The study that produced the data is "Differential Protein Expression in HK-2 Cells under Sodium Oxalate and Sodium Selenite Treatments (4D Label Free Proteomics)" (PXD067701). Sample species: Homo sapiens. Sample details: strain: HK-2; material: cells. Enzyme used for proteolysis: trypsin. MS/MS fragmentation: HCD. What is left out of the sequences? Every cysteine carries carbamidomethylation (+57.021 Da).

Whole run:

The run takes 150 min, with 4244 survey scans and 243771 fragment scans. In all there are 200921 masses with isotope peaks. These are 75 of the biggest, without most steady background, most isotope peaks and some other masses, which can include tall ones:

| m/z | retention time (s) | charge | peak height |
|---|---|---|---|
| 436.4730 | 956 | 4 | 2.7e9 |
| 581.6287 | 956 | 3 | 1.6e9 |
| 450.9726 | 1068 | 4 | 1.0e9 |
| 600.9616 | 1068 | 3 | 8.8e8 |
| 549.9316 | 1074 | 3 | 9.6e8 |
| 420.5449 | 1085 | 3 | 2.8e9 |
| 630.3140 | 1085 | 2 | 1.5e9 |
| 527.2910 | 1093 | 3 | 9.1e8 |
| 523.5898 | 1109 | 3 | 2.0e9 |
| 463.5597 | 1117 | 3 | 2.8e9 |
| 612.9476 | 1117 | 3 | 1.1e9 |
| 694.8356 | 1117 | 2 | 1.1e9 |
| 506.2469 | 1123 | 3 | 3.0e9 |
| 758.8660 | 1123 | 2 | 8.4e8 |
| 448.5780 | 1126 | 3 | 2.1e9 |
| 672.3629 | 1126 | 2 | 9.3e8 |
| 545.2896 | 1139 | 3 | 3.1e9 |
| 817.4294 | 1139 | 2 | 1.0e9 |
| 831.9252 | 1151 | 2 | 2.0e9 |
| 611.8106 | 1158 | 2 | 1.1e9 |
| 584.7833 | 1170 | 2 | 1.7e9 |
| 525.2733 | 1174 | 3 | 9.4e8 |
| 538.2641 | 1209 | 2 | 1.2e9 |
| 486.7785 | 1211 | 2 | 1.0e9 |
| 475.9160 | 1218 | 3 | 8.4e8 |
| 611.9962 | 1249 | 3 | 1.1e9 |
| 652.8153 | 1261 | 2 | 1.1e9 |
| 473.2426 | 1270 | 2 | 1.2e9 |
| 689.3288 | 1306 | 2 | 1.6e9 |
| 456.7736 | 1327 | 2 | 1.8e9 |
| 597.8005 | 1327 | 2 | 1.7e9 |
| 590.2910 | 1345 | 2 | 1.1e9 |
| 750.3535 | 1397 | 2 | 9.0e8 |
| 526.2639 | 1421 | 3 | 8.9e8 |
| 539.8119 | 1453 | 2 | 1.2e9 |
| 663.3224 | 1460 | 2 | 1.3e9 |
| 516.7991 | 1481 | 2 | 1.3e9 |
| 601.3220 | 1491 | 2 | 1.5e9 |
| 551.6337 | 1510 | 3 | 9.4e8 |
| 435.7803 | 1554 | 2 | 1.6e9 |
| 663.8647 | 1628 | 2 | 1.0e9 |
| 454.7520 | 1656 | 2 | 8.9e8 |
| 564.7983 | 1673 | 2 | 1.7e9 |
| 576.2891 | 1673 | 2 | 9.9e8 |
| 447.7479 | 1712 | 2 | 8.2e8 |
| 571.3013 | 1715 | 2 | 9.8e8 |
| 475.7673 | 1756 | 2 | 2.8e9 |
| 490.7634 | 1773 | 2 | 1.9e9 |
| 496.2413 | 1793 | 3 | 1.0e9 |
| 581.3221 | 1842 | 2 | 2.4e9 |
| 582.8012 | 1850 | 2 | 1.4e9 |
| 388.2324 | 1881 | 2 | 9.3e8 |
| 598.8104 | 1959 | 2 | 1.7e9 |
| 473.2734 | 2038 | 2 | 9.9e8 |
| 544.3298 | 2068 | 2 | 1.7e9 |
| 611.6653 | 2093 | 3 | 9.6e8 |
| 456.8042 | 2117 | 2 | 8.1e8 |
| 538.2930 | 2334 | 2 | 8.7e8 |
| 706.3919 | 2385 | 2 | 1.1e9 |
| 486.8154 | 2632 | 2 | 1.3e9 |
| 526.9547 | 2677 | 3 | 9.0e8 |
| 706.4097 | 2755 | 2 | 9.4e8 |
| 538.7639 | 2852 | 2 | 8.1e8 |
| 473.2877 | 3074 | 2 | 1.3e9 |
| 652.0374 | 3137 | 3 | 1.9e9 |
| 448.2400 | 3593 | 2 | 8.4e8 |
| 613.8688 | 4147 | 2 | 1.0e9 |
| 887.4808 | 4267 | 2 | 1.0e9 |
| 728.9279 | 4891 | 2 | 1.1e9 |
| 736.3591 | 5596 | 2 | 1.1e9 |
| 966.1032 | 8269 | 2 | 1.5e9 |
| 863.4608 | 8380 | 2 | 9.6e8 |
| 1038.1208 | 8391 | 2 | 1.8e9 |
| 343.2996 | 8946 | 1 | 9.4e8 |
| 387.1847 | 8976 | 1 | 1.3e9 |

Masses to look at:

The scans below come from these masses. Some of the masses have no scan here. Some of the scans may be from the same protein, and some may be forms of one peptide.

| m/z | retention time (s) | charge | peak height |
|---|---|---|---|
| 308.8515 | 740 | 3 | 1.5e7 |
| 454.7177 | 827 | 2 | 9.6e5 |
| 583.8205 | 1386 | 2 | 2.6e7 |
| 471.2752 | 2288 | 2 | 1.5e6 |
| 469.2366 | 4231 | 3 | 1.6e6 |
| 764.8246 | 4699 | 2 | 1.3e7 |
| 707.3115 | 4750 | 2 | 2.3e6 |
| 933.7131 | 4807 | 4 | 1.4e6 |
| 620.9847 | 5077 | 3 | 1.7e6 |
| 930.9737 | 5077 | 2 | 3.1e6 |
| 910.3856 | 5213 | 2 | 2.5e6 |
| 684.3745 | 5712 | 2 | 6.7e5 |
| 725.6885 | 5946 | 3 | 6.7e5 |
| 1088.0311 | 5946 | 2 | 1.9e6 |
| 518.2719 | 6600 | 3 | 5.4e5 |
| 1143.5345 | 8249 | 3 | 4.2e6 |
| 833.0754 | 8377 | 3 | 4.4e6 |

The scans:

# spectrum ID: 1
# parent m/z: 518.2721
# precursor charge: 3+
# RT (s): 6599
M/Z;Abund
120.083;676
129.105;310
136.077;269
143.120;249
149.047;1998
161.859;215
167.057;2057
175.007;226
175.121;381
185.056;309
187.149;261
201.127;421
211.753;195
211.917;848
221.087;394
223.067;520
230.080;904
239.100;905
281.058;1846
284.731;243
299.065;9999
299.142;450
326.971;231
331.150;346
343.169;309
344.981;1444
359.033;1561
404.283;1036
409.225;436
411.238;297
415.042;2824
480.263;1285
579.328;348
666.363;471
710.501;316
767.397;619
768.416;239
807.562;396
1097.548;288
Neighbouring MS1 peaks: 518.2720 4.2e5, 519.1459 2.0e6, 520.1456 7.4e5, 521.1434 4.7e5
Plausible peptides: {"DNIICGITSVAFSR": "90%"}
Protein: Guanine nucleotide-binding protein G(I)/G(S)/G(T) subunit beta-2 (GNB2, P62879)
Marked peaks: 480.263 = y4, 230.080 = b2, 120.083 = imm. F, 767.397 = y7, 666.363 = y6, 409.225 = y3, 175.121 = y1, 579.328 = y5, 343.169 = b3, 1097.548 = y10

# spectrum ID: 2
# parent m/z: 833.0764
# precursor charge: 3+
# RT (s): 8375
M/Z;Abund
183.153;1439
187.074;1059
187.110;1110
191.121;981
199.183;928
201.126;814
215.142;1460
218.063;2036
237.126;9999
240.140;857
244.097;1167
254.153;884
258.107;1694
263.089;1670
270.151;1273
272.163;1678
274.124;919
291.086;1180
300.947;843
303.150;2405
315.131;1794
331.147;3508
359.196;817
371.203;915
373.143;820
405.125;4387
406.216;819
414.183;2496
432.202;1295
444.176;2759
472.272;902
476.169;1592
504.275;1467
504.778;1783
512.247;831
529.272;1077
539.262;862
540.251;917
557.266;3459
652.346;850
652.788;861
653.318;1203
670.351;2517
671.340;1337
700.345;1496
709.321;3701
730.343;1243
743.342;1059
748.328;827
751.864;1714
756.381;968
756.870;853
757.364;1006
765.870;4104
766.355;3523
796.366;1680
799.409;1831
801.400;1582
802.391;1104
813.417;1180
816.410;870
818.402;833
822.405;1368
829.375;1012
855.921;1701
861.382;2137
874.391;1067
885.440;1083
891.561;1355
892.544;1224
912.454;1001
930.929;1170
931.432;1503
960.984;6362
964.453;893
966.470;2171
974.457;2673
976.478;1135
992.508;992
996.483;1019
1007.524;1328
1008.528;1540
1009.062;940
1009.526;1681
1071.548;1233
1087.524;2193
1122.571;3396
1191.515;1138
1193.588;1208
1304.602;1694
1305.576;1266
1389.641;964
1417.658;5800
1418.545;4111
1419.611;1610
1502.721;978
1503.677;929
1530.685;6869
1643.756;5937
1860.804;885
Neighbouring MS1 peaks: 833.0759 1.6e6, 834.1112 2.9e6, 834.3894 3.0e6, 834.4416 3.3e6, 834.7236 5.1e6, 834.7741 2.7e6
Plausible peptides: {"ADQELLMYSHDNIICGITSVAF": "90%"}
Protein: Guanine nucleotide-binding protein G(I)/G(S)/G(T) subunit beta-2 (GNB2, P62879)
Marked peaks: 237.126 = y2, 1530.685 = b13, 1643.756 = b14, 765.870 = b13++, 709.321 = b12++, 331.147 = int. ICG, 557.266 = b5, 444.176 = b4, 670.351 = b6, 315.131 = b3, 272.163 = int. GIT, 801.400 = b7, 931.432 = b16++ iso1, 822.405 = b14++, 653.318 = b6-NH3, 930.929 = b16++, 187.074 = b2, 964.453 = b8, 1860.804 = b16, 254.153 = int. GIT-H2O, 539.262 = b5-H2O, 652.346 = b6-H2O, 359.196 = int. GITS

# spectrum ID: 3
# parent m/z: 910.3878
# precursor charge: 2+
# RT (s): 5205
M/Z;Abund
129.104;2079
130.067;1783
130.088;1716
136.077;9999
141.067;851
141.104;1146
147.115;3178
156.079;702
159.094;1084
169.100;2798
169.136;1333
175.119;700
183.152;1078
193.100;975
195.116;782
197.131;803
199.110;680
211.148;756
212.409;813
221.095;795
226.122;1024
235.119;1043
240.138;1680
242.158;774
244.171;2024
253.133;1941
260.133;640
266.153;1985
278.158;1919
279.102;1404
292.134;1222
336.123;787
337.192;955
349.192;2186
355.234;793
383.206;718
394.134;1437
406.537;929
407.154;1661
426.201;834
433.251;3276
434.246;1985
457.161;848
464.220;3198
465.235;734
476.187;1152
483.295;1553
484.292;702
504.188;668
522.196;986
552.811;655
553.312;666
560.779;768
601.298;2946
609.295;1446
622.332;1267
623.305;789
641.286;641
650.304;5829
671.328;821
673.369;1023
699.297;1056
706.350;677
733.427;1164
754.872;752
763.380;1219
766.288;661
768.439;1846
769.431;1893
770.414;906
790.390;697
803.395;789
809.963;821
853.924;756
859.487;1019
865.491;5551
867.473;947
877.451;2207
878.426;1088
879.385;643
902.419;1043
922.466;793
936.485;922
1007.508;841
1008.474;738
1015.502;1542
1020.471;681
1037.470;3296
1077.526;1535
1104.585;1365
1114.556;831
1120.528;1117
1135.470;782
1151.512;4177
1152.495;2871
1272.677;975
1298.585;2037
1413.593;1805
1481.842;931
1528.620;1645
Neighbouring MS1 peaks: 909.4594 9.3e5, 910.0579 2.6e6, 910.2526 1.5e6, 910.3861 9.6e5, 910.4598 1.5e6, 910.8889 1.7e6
Plausible peptides: {"AGYDDFNCNIWDAMK": "99%"}
Protein: Guanine nucleotide-binding protein G(I)/G(S)/G(T) subunit beta-2 (GNB2, P62879)
Marked peaks: 136.077 = imm. Y, 650.304 = y5, 1151.512 = y9, 1037.470 = y8, 464.220 = y4, 147.115 = y1, 349.192 = y3, 129.104 = y1-H2O, 1298.585 = y10, 278.158 = y2, 1413.593 = y11, 130.088 = y1-NH3, 407.154 = b4, 1528.620 = y12, 292.134 = b3, 763.380 = y6, 159.094 = imm. W, 522.196 = b5, 336.123 = int. GYD, 504.188 = b5-H2O, 766.288 = b7-NH3, 641.286 = y10-NH3++

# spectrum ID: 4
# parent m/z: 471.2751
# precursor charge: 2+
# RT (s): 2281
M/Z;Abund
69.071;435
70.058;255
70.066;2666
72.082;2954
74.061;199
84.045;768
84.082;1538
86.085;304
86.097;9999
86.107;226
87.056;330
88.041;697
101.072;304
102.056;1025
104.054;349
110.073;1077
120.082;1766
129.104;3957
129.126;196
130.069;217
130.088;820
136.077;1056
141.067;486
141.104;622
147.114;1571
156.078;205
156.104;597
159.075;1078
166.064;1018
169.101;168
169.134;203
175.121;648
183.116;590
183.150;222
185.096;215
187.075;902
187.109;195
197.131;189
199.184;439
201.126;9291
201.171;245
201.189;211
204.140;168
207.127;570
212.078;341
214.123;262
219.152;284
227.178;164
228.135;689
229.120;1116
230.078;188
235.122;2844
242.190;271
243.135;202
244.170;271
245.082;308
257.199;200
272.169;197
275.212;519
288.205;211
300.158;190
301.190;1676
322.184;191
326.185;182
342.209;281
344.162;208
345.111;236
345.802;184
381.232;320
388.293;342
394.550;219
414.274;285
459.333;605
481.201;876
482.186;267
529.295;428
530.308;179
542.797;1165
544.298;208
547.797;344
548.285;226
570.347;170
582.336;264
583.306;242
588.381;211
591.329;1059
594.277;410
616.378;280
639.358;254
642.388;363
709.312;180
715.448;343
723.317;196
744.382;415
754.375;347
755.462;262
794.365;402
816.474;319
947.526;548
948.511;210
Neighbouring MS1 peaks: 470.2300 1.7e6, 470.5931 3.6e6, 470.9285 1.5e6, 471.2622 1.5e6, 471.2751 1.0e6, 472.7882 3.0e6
Plausible peptides: {"GELIDIPGK": "85%"}
Protein: Lysophospholipid acyltransferase 5 (LPCAT3, Q6P1A2)
Marked peaks: 86.097 = imm. L/I, 129.104 = y1-H2O, 70.066 = imm. P, 301.190 = y3, 147.114 = y1, 84.082 = imm. K-NH3, 159.075 = a2, 102.056 = imm. E, 187.075 = b2, 130.088 = y1-NH3, 84.045 = imm. E-H2O, 88.041 = imm. D, 529.295 = y5, 642.388 = y6, 414.274 = y4, 755.462 = y7, 187.109 = y2-NH3, 300.158 = b3, 204.140 = y2

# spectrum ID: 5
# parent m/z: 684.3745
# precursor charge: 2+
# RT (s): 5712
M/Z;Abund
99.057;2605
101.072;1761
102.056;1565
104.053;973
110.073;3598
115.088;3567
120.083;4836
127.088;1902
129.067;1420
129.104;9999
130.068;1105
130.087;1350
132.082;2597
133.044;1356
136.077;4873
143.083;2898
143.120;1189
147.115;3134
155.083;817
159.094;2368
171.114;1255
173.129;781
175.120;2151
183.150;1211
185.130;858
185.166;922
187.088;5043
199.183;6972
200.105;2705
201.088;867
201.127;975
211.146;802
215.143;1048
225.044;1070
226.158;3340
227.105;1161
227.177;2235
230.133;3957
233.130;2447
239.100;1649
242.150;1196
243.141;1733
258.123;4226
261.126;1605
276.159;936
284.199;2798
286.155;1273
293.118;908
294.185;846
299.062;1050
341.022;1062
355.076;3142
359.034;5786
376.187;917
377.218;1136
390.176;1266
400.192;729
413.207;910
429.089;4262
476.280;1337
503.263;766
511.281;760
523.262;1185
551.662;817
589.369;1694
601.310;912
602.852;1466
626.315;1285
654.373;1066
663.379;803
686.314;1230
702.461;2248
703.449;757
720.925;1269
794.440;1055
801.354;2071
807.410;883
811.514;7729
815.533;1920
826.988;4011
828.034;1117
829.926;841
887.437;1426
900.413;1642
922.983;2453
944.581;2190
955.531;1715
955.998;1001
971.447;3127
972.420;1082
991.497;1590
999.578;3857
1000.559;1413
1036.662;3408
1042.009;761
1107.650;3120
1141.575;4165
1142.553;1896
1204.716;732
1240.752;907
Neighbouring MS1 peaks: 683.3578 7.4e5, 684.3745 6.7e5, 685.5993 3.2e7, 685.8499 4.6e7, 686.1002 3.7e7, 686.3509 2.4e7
Plausible peptides: {"LIGLAVDYFDGGK": "99%"}
Protein: Lysophospholipid acyltransferase 5 (LPCAT3, Q6P1A2)
Marked peaks: 129.104 = y1-H2O, 199.183 = a2, 136.077 = imm. Y, 120.083 = imm. F, 1141.575 = y11, 147.115 = y1, 971.447 = y9, 284.199 = b3, 227.177 = b2, 801.354 = y7, 900.413 = y8, 130.087 = y1-NH3, 686.314 = y6, 523.262 = y5, 376.187 = y4

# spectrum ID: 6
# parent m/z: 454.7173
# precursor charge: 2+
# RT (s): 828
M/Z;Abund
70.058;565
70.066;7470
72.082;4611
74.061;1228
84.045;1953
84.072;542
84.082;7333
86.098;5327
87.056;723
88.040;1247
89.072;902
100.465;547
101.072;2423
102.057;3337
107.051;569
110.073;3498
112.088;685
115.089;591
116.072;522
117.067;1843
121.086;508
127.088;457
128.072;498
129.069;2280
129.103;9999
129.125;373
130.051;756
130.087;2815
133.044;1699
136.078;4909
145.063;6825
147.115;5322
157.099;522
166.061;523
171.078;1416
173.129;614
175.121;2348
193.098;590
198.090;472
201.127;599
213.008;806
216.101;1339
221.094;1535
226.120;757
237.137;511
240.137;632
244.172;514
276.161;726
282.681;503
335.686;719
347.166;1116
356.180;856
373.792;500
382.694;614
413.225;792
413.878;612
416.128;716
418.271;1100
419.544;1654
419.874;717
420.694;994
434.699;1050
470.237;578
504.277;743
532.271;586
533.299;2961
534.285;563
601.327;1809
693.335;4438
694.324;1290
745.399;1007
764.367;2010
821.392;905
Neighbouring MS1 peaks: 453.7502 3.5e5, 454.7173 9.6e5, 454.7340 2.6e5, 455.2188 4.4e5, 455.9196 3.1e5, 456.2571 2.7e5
Plausible peptides: {"SGACDASIK": "99%"}
Protein: Guanine nucleotide-binding protein G(I)/G(S)/G(T) subunit beta-2 (GNB2, P62879)
Marked peaks: 129.103 = y1-H2O, 84.082 = imm. K-NH3, 145.063 = b2, 86.098 = imm. L/I, 147.115 = y1, 693.335 = y6, 533.299 = y5, 130.087 = y1-NH3, 764.367 = y7, 117.067 = a2, 133.044 = imm. C(cam), 216.101 = b3, 88.040 = imm. D, 347.166 = y6++, 418.271 = y4, 821.392 = y8, 201.127 = y4-NH3++, 198.090 = b3-H2O

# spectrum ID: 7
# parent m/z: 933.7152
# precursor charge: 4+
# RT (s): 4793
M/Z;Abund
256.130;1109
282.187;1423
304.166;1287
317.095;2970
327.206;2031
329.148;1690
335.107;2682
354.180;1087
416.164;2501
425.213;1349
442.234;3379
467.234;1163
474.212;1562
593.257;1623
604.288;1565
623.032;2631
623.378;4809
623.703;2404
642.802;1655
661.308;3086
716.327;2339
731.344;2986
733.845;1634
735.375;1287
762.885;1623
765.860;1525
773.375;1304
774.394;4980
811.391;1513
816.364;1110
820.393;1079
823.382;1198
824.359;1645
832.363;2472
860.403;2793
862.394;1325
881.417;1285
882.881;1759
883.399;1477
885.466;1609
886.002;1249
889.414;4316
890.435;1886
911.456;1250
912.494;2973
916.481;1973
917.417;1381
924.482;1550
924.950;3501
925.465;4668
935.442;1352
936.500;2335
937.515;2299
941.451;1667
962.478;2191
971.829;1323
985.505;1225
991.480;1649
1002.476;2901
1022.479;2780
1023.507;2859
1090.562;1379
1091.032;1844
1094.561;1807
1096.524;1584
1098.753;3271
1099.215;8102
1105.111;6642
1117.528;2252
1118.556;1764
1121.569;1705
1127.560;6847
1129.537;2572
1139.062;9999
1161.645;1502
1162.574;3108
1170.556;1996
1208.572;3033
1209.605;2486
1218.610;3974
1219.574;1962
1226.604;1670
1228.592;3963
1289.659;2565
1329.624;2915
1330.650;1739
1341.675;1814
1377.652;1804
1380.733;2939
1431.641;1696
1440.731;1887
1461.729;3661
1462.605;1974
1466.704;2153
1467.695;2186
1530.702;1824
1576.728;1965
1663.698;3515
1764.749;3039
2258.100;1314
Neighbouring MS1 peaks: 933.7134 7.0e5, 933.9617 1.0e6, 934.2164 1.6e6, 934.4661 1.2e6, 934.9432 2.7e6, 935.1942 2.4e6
Plausible peptides: {"SCSVTDAVAEQGHLPPPSVAYVHTTPGLPSGWEER": "90%"}
Protein: Isoform 5 of E3 ubiquitin-protein ligase NEDD4-like (NEDD4L, Q96PU5-5) (or a close relative)
Marked peaks: 1139.062 = y21++, 1127.560 = y10, 774.394 = y14-H2O++, 1228.592 = y11, 317.095 = b3-H2O, 1329.624 = y12, 1002.476 = b20++, 860.403 = y7, 335.107 = b3, 416.164 = b4-H2O, 1467.695 = y13 iso1, 1466.704 = y13, 941.451 = y17-NH3++, 733.845 = y13++, 917.417 = b18++, 1090.562 = y20++, 304.166 = y2, 816.364 = b16-H2O++, 256.130 = int. TPG

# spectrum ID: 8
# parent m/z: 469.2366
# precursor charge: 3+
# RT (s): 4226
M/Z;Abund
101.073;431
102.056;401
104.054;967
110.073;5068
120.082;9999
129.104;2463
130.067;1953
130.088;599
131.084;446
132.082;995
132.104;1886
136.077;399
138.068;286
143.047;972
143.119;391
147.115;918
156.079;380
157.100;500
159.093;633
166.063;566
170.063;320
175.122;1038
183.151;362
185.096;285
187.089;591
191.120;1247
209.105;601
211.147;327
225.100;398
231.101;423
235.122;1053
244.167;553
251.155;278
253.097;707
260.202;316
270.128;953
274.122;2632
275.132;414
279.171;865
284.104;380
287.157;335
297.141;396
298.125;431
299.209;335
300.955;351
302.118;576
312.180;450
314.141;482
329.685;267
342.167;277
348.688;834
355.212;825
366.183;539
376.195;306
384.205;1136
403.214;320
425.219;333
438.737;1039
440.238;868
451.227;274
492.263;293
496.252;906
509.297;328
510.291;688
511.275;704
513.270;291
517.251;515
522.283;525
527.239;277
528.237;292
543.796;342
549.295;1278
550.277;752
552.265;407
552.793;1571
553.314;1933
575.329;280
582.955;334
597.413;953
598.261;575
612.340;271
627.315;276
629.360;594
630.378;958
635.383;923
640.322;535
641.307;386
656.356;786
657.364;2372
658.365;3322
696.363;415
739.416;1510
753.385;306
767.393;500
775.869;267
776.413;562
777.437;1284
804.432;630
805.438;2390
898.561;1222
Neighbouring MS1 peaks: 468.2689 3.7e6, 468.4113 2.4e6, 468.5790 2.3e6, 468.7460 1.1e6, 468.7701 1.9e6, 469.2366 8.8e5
Plausible peptides: {"DWLDHWLQHR": "90%"}
Protein: Metalloreductase STEAP3 (STEAP3, Q658P3)
Marked peaks: 110.073 = imm. H, 274.122 = a2, 553.314 = y4, 552.793 = y8++, 739.416 = y5, 438.737 = y6++, 175.122 = y1, 496.252 = y7++, 440.238 = y3, 159.093 = imm. W, 302.118 = b2, 312.180 = y2, 101.073 = imm. Q, 284.104 = b2-H2O, 543.796 = y8-H2O++

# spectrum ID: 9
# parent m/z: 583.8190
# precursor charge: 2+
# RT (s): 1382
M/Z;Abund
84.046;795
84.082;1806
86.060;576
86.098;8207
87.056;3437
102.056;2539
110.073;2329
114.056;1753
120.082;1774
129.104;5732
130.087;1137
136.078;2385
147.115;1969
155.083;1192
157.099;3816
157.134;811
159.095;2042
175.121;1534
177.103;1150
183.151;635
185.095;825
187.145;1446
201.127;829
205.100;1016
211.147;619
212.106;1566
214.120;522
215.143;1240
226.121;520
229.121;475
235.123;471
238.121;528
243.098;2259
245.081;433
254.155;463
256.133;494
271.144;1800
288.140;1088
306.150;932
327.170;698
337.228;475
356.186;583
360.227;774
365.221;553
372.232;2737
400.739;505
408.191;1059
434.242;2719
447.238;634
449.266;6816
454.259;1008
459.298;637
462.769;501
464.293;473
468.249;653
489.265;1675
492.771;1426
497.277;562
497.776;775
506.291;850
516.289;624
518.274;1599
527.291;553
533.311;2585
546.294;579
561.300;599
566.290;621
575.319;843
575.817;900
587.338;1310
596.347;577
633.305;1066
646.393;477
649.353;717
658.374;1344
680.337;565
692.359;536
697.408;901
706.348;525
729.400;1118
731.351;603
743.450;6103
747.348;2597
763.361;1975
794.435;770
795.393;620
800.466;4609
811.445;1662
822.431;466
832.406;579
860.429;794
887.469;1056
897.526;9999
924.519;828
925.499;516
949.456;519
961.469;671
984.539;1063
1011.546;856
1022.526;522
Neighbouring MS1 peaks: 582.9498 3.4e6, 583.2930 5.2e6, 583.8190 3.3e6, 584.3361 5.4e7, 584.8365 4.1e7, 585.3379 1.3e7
Plausible peptides: {"(+42.01)-AELNTHVNVK": "99%"}
Protein: SPATS2-like protein (SPATS2L, Q9NUQ6)
Marked peaks: 86.098 = imm. L/I, 129.104 = y1-H2O, 87.056 = imm. N, 102.056 = imm. E, 110.073 = imm. H, 243.098 = b2, 147.115 = y1, 84.082 = imm. K-NH3, 114.056 = b1, 811.445 = y7, 518.274 = y9-H2O++, 130.087 = y1-NH3, 454.259 = y8-NH3++, 697.408 = y6, 924.519 = y8, 84.046 = imm. E-H2O, 360.227 = y3, 794.435 = y7-NH3, 459.298 = y4, 356.186 = b3, 596.347 = y5, 86.060 = a1, 527.291 = y9++, 462.769 = y8++

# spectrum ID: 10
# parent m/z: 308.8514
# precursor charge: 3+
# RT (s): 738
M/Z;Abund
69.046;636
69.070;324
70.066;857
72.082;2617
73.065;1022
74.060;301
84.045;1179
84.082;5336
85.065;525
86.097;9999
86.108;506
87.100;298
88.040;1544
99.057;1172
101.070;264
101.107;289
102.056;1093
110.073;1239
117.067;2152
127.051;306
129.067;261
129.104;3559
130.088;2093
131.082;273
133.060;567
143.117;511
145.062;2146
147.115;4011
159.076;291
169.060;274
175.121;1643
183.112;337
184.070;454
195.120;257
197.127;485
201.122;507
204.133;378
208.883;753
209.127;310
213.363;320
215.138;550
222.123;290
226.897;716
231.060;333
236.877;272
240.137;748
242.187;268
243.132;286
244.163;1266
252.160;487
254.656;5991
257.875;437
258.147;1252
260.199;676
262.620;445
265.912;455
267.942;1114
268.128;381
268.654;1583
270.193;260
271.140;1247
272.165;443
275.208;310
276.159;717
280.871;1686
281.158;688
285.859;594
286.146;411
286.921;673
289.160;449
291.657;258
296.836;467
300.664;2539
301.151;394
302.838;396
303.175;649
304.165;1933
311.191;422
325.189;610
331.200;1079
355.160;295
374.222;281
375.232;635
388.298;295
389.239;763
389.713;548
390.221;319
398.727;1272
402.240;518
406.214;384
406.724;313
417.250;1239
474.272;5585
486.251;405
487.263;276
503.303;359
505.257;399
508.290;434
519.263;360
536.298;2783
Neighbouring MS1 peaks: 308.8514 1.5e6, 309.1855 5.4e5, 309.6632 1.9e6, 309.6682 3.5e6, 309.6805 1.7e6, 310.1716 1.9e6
Plausible peptides: {"IREHLEK": "25%"}
Marked peaks: 86.097 = imm. L/I, 84.082 = imm. K-NH3, 147.115 = y1, 129.104 = y1-H2O, 536.298 = b4, 130.088 = y1-NH3, 268.654 = b4++, 258.147 = y2-H2O, 110.073 = imm. H, 84.045 = imm. E-H2O, 102.056 = imm. E, 389.239 = y3, 276.159 = y2, 303.175 = p-NH3+++, 325.189 = b5++, 389.713 = b6++, 508.290 = y4-H2O, 302.838 = p-H2O+++, 519.263 = b4-NH3, 74.060 = y1++, 87.100 = imm. L/I iso1, 101.107 = imm. K, 270.193 = b2, 195.120 = y3++

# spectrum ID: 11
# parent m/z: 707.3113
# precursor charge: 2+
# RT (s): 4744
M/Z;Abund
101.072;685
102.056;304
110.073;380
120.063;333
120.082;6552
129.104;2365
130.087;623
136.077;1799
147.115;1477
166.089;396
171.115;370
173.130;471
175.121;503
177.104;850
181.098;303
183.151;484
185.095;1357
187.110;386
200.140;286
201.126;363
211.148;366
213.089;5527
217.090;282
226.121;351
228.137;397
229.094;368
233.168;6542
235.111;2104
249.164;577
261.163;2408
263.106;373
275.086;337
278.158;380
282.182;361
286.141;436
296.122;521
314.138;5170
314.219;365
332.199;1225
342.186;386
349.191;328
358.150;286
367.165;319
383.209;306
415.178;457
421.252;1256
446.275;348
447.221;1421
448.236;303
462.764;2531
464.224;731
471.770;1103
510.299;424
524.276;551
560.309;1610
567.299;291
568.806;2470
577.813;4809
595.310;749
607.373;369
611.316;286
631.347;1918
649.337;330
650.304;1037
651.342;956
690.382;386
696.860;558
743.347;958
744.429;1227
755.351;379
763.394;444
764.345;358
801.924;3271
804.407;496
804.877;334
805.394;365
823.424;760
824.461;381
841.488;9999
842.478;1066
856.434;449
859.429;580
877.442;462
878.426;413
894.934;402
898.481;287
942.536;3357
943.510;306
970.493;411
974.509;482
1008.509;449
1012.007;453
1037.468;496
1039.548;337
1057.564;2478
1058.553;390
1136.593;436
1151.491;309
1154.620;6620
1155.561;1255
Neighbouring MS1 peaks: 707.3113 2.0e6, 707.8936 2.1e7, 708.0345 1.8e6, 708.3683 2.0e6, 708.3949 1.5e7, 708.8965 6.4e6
Compared with scan 3, this peptide measures about 406.15 Da lighter. The peaks in common include scan 3's y1, y2, y3, y4, y5, y6 and y8.
Plausible peptides: {"DFNCNIWDAMK": "90%"}
Protein: Guanine nucleotide-binding protein G(I)/G(S)/G(T) subunit beta-2 (GNB2, P62879)
Marked peaks: 120.082 = imm. F, 129.104 = y1-H2O, 235.111 = a2, 147.115 = y1, 650.304 = y5, 464.224 = y4, 130.087 = y1-NH3, 859.429 = y7-H2O, 1037.468 = y8, 877.442 = y7, 763.394 = y6, 278.158 = y2, 263.106 = b2, 349.191 = y3

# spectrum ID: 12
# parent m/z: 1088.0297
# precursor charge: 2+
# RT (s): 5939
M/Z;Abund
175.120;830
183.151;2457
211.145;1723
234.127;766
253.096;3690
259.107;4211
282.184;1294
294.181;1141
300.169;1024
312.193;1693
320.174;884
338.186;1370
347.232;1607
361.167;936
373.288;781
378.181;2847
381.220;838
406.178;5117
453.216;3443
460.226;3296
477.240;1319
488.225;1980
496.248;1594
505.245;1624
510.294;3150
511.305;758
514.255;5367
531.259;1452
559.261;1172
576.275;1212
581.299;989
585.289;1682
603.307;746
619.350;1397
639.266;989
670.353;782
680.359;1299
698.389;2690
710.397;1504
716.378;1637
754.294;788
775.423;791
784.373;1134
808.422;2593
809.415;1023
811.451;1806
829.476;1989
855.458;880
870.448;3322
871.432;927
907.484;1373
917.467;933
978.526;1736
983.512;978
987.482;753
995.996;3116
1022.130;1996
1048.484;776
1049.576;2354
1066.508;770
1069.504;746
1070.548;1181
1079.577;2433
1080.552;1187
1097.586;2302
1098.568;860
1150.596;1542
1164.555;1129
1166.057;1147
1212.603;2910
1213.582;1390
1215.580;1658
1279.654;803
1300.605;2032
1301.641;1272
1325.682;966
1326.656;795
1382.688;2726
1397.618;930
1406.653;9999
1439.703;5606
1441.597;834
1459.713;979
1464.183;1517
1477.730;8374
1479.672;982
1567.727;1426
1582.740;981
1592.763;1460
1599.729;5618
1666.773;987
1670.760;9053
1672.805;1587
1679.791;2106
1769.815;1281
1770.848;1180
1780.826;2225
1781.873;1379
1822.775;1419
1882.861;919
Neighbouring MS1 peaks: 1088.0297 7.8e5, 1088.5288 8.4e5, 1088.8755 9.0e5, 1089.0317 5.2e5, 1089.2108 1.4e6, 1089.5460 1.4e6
Plausible peptides: {"SGNFVACGGLDNICSIYSLK": "99%"}
Protein: Guanine nucleotide-binding protein G(I)/G(S)/G(T) subunit beta-2 (GNB2, P62879)
Marked peaks: 1670.760 = y15, 1599.729 = y14, 1439.703 = y13, 406.178 = b4, 259.107 = b3, 870.448 = y7, 510.294 = y4, 1212.603 = y10, 378.181 = a4, 1382.688 = y12, 1097.586 = y9, 505.245 = b5, 347.232 = y3, 710.397 = y6, 576.275 = b6, 1080.552 = y9-NH3, 559.261 = b6-NH3, 1582.740 = y14-NH3, 983.512 = y8, 1325.682 = y11

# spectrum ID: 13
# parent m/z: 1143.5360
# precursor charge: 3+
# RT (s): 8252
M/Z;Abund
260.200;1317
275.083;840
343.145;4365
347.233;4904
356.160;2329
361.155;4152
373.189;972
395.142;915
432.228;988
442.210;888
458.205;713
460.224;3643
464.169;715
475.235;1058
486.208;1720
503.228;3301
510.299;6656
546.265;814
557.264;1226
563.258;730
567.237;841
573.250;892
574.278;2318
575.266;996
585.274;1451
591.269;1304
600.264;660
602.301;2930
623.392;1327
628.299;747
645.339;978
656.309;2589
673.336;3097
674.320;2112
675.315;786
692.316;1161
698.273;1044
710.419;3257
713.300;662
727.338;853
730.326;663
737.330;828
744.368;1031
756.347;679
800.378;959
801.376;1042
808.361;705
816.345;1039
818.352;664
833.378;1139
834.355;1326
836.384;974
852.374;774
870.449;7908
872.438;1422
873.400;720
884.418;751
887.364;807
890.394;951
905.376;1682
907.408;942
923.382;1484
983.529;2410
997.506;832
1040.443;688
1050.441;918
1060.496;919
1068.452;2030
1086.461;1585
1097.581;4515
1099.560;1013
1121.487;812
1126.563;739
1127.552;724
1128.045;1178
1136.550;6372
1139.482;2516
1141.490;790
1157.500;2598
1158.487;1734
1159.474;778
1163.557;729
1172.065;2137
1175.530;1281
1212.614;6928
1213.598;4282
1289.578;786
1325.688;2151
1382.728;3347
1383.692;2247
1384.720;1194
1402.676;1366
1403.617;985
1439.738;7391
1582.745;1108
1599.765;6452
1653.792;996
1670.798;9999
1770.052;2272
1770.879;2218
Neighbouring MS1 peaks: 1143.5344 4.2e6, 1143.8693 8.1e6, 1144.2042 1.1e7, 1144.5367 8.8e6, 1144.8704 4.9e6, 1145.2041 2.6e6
Compared with scan 12, the neutral mass is about 1253.54 Da heavier. The peaks in common include that scan's y3, y4, y7, y8, y9, y10 and y11.
Plausible peptides: {"SSWVMTCAYAPSGNFVACGGLDNICSIYSLK": "99%"}
Protein: Guanine nucleotide-binding protein G(I)/G(S)/G(T) subunit beta-2 (GNB2, P62879)
Marked peaks: 1670.798 = y15, 870.449 = y7, 1439.738 = y13, 1212.614 = y10, 510.299 = y4, 1599.765 = y14, 1136.550 = y21++, 347.233 = y3, 1097.581 = y9, 343.145 = b3-H2O, 361.155 = b3, 460.224 = b4, 1382.728 = y12, 503.228 = int. PSGNF, 710.419 = y6, 602.301 = int. PSGNFV, 1157.500 = b10, 1139.482 = b10-H2O, 983.529 = y8, 356.160 = int. PSGN, 1325.688 = y11, 1172.065 = y22++, 1068.452 = b9-H2O, 905.376 = b8-H2O, 1086.461 = b9, 923.382 = b8, 623.392 = y5, 260.200 = y2, 591.269 = b5, 1128.045 = y21-NH3++, 692.316 = b6, 1582.745 = y14-NH3, 1653.792 = y15-NH3, 432.228 = a4, 373.189 = int. SWV, 800.378 = y14++, 395.142 = int. CAY, 573.250 = b5-H2O, 442.210 = b4-H2O, 275.083 = int. CGG, 1163.557 = y22-NH3++, 1127.552 = y21-H2O++, 464.169 = int. MTCA

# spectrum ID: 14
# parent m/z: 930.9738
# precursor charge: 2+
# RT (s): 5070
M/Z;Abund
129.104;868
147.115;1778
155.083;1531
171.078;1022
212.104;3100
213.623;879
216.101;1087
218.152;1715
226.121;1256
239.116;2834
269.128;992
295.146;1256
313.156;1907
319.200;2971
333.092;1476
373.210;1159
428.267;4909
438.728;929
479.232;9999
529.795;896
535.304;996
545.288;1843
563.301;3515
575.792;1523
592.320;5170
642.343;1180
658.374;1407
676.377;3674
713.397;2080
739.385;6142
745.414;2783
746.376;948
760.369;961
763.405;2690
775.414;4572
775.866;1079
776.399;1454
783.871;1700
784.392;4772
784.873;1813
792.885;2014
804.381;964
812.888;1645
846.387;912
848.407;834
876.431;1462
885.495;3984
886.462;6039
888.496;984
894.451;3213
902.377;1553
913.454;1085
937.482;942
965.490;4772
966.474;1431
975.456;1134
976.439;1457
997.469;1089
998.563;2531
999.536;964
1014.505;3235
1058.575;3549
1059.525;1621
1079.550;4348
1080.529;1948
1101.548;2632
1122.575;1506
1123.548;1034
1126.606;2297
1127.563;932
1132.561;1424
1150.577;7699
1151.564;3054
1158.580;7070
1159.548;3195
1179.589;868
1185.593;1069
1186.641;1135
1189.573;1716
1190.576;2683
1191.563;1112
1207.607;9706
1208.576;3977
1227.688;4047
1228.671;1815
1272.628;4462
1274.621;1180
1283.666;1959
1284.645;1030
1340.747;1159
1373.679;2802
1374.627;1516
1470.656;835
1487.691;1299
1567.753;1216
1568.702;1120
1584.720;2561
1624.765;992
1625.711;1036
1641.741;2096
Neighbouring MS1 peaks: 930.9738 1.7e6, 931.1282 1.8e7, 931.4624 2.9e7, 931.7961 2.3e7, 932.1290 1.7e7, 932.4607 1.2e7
Plausible peptides: {"CGDSTLTQITAGLDPVGR": "85%"}
Protein: Guanine nucleotide-binding protein G(I)/G(S)/G(T) subunit beta-2 (GNB2, P62879)
Marked peaks: 428.267 = y4, 1227.688 = y12, 885.495 = y9, 998.563 = y10, 1126.606 = y11, 713.397 = y7, 333.092 = b3, 976.439 = b9, 1340.747 = y13

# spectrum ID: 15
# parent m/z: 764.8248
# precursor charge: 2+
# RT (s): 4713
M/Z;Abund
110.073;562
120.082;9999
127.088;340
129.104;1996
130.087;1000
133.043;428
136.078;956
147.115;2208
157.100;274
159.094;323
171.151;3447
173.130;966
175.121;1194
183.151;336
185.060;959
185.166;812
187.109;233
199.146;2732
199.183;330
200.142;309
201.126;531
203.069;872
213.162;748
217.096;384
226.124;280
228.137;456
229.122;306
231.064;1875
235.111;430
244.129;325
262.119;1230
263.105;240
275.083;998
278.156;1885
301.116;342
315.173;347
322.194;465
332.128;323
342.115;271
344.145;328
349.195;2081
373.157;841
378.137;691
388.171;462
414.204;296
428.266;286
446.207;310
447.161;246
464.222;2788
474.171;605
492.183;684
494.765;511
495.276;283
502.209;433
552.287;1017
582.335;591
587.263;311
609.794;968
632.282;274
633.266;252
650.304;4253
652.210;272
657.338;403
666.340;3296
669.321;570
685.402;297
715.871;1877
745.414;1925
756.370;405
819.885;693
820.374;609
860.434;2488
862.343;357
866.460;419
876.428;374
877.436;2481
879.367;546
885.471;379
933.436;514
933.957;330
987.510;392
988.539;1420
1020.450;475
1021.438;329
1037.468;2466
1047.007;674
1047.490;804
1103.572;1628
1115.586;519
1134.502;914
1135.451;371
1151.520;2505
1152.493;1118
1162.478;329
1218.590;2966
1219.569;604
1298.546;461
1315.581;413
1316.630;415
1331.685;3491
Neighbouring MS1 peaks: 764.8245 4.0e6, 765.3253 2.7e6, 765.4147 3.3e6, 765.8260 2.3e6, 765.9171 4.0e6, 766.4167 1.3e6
Relative to scan 11, the neutral mass is about 115.03 Da heavier. The peaks in common include that scan's y1, y2, y3, y4, y5, y7 and y8. Moved by the same mass: scan 11's b2 to 378.137 (b3 here).
Plausible peptides: {"DDFNCNIWDAMK": "99%"}
Protein: Guanine nucleotide-binding protein G(I)/G(S)/G(T) subunit beta-2 (GNB2, P62879)
Marked peaks: 120.082 = imm. F, 650.304 = y5, 464.222 = y4, 1151.520 = y9, 877.436 = y7, 1037.468 = y8, 147.115 = y1, 349.195 = y3, 129.104 = y1-H2O, 278.156 = y2, 231.064 = b2, 130.087 = y1-NH3, 203.069 = a2, 373.157 = int. WDA, 378.137 = b3, 492.183 = b4, 474.171 = b4-H2O, 1020.450 = y8-NH3, 388.171 = int. CNI, 133.043 = imm. C(cam), 159.094 = imm. W, 446.207 = y4-H2O, 652.210 = b5

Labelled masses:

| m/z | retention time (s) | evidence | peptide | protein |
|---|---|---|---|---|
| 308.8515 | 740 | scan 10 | IREHLEK (only a guess) | - |
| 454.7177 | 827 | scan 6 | SGACDASIK | GNB2 |
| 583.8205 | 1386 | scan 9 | (+42.01)-AELNTHVNVK | SPATS2L |
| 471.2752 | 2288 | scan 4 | GELIDIPGK | LPCAT3 |
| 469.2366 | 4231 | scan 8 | DWLDHWLQHR | STEAP3 |
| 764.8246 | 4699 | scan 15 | DDFNCNIWDAMK | GNB2 |
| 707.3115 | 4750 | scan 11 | DFNCNIWDAMK | GNB2 |
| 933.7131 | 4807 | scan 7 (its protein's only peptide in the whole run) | SCSVTDAVAEQGHLPPPSVAYVHTTPGLPSGWEER | NEDD4L (or a close relative) (rests on one peptide) |
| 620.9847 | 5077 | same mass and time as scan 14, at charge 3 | CGDSTLTQITAGLDPVGR | GNB2 |
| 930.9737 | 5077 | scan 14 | CGDSTLTQITAGLDPVGR | GNB2 |
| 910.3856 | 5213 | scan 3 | AGYDDFNCNIWDAMK | GNB2 |
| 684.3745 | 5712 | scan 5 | LIGLAVDYFDGGK | LPCAT3 |
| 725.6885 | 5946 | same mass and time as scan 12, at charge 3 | SGNFVACGGLDNICSIYSLK | GNB2 |
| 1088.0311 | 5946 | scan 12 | SGNFVACGGLDNICSIYSLK | GNB2 |
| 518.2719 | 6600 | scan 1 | DNIICGITSVAFSR | GNB2 |
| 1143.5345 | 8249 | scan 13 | SSWVMTCAYAPSGNFVACGGLDNICSIYSLK | GNB2 |
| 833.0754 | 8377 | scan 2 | ADQELLMYSHDNIICGITSVAF | GNB2 |

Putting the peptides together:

- Scans 1, 2, 3, 6, 11, 12, 13, 14 and 15: 9 peptides of Guanine nucleotide-binding protein G(I)/G(S)/G(T) subunit beta-2 (GNB2, P62879). These scans cover residues 25-42, 97-127, 201-209, 257-280 and 287-301 of its 340 residues.
- Scans 4 and 5: 2 peptides of Lysophospholipid acyltransferase 5 (LPCAT3, Q6P1A2). These scans cover residues 152-164 and 214-222 of its 487 residues.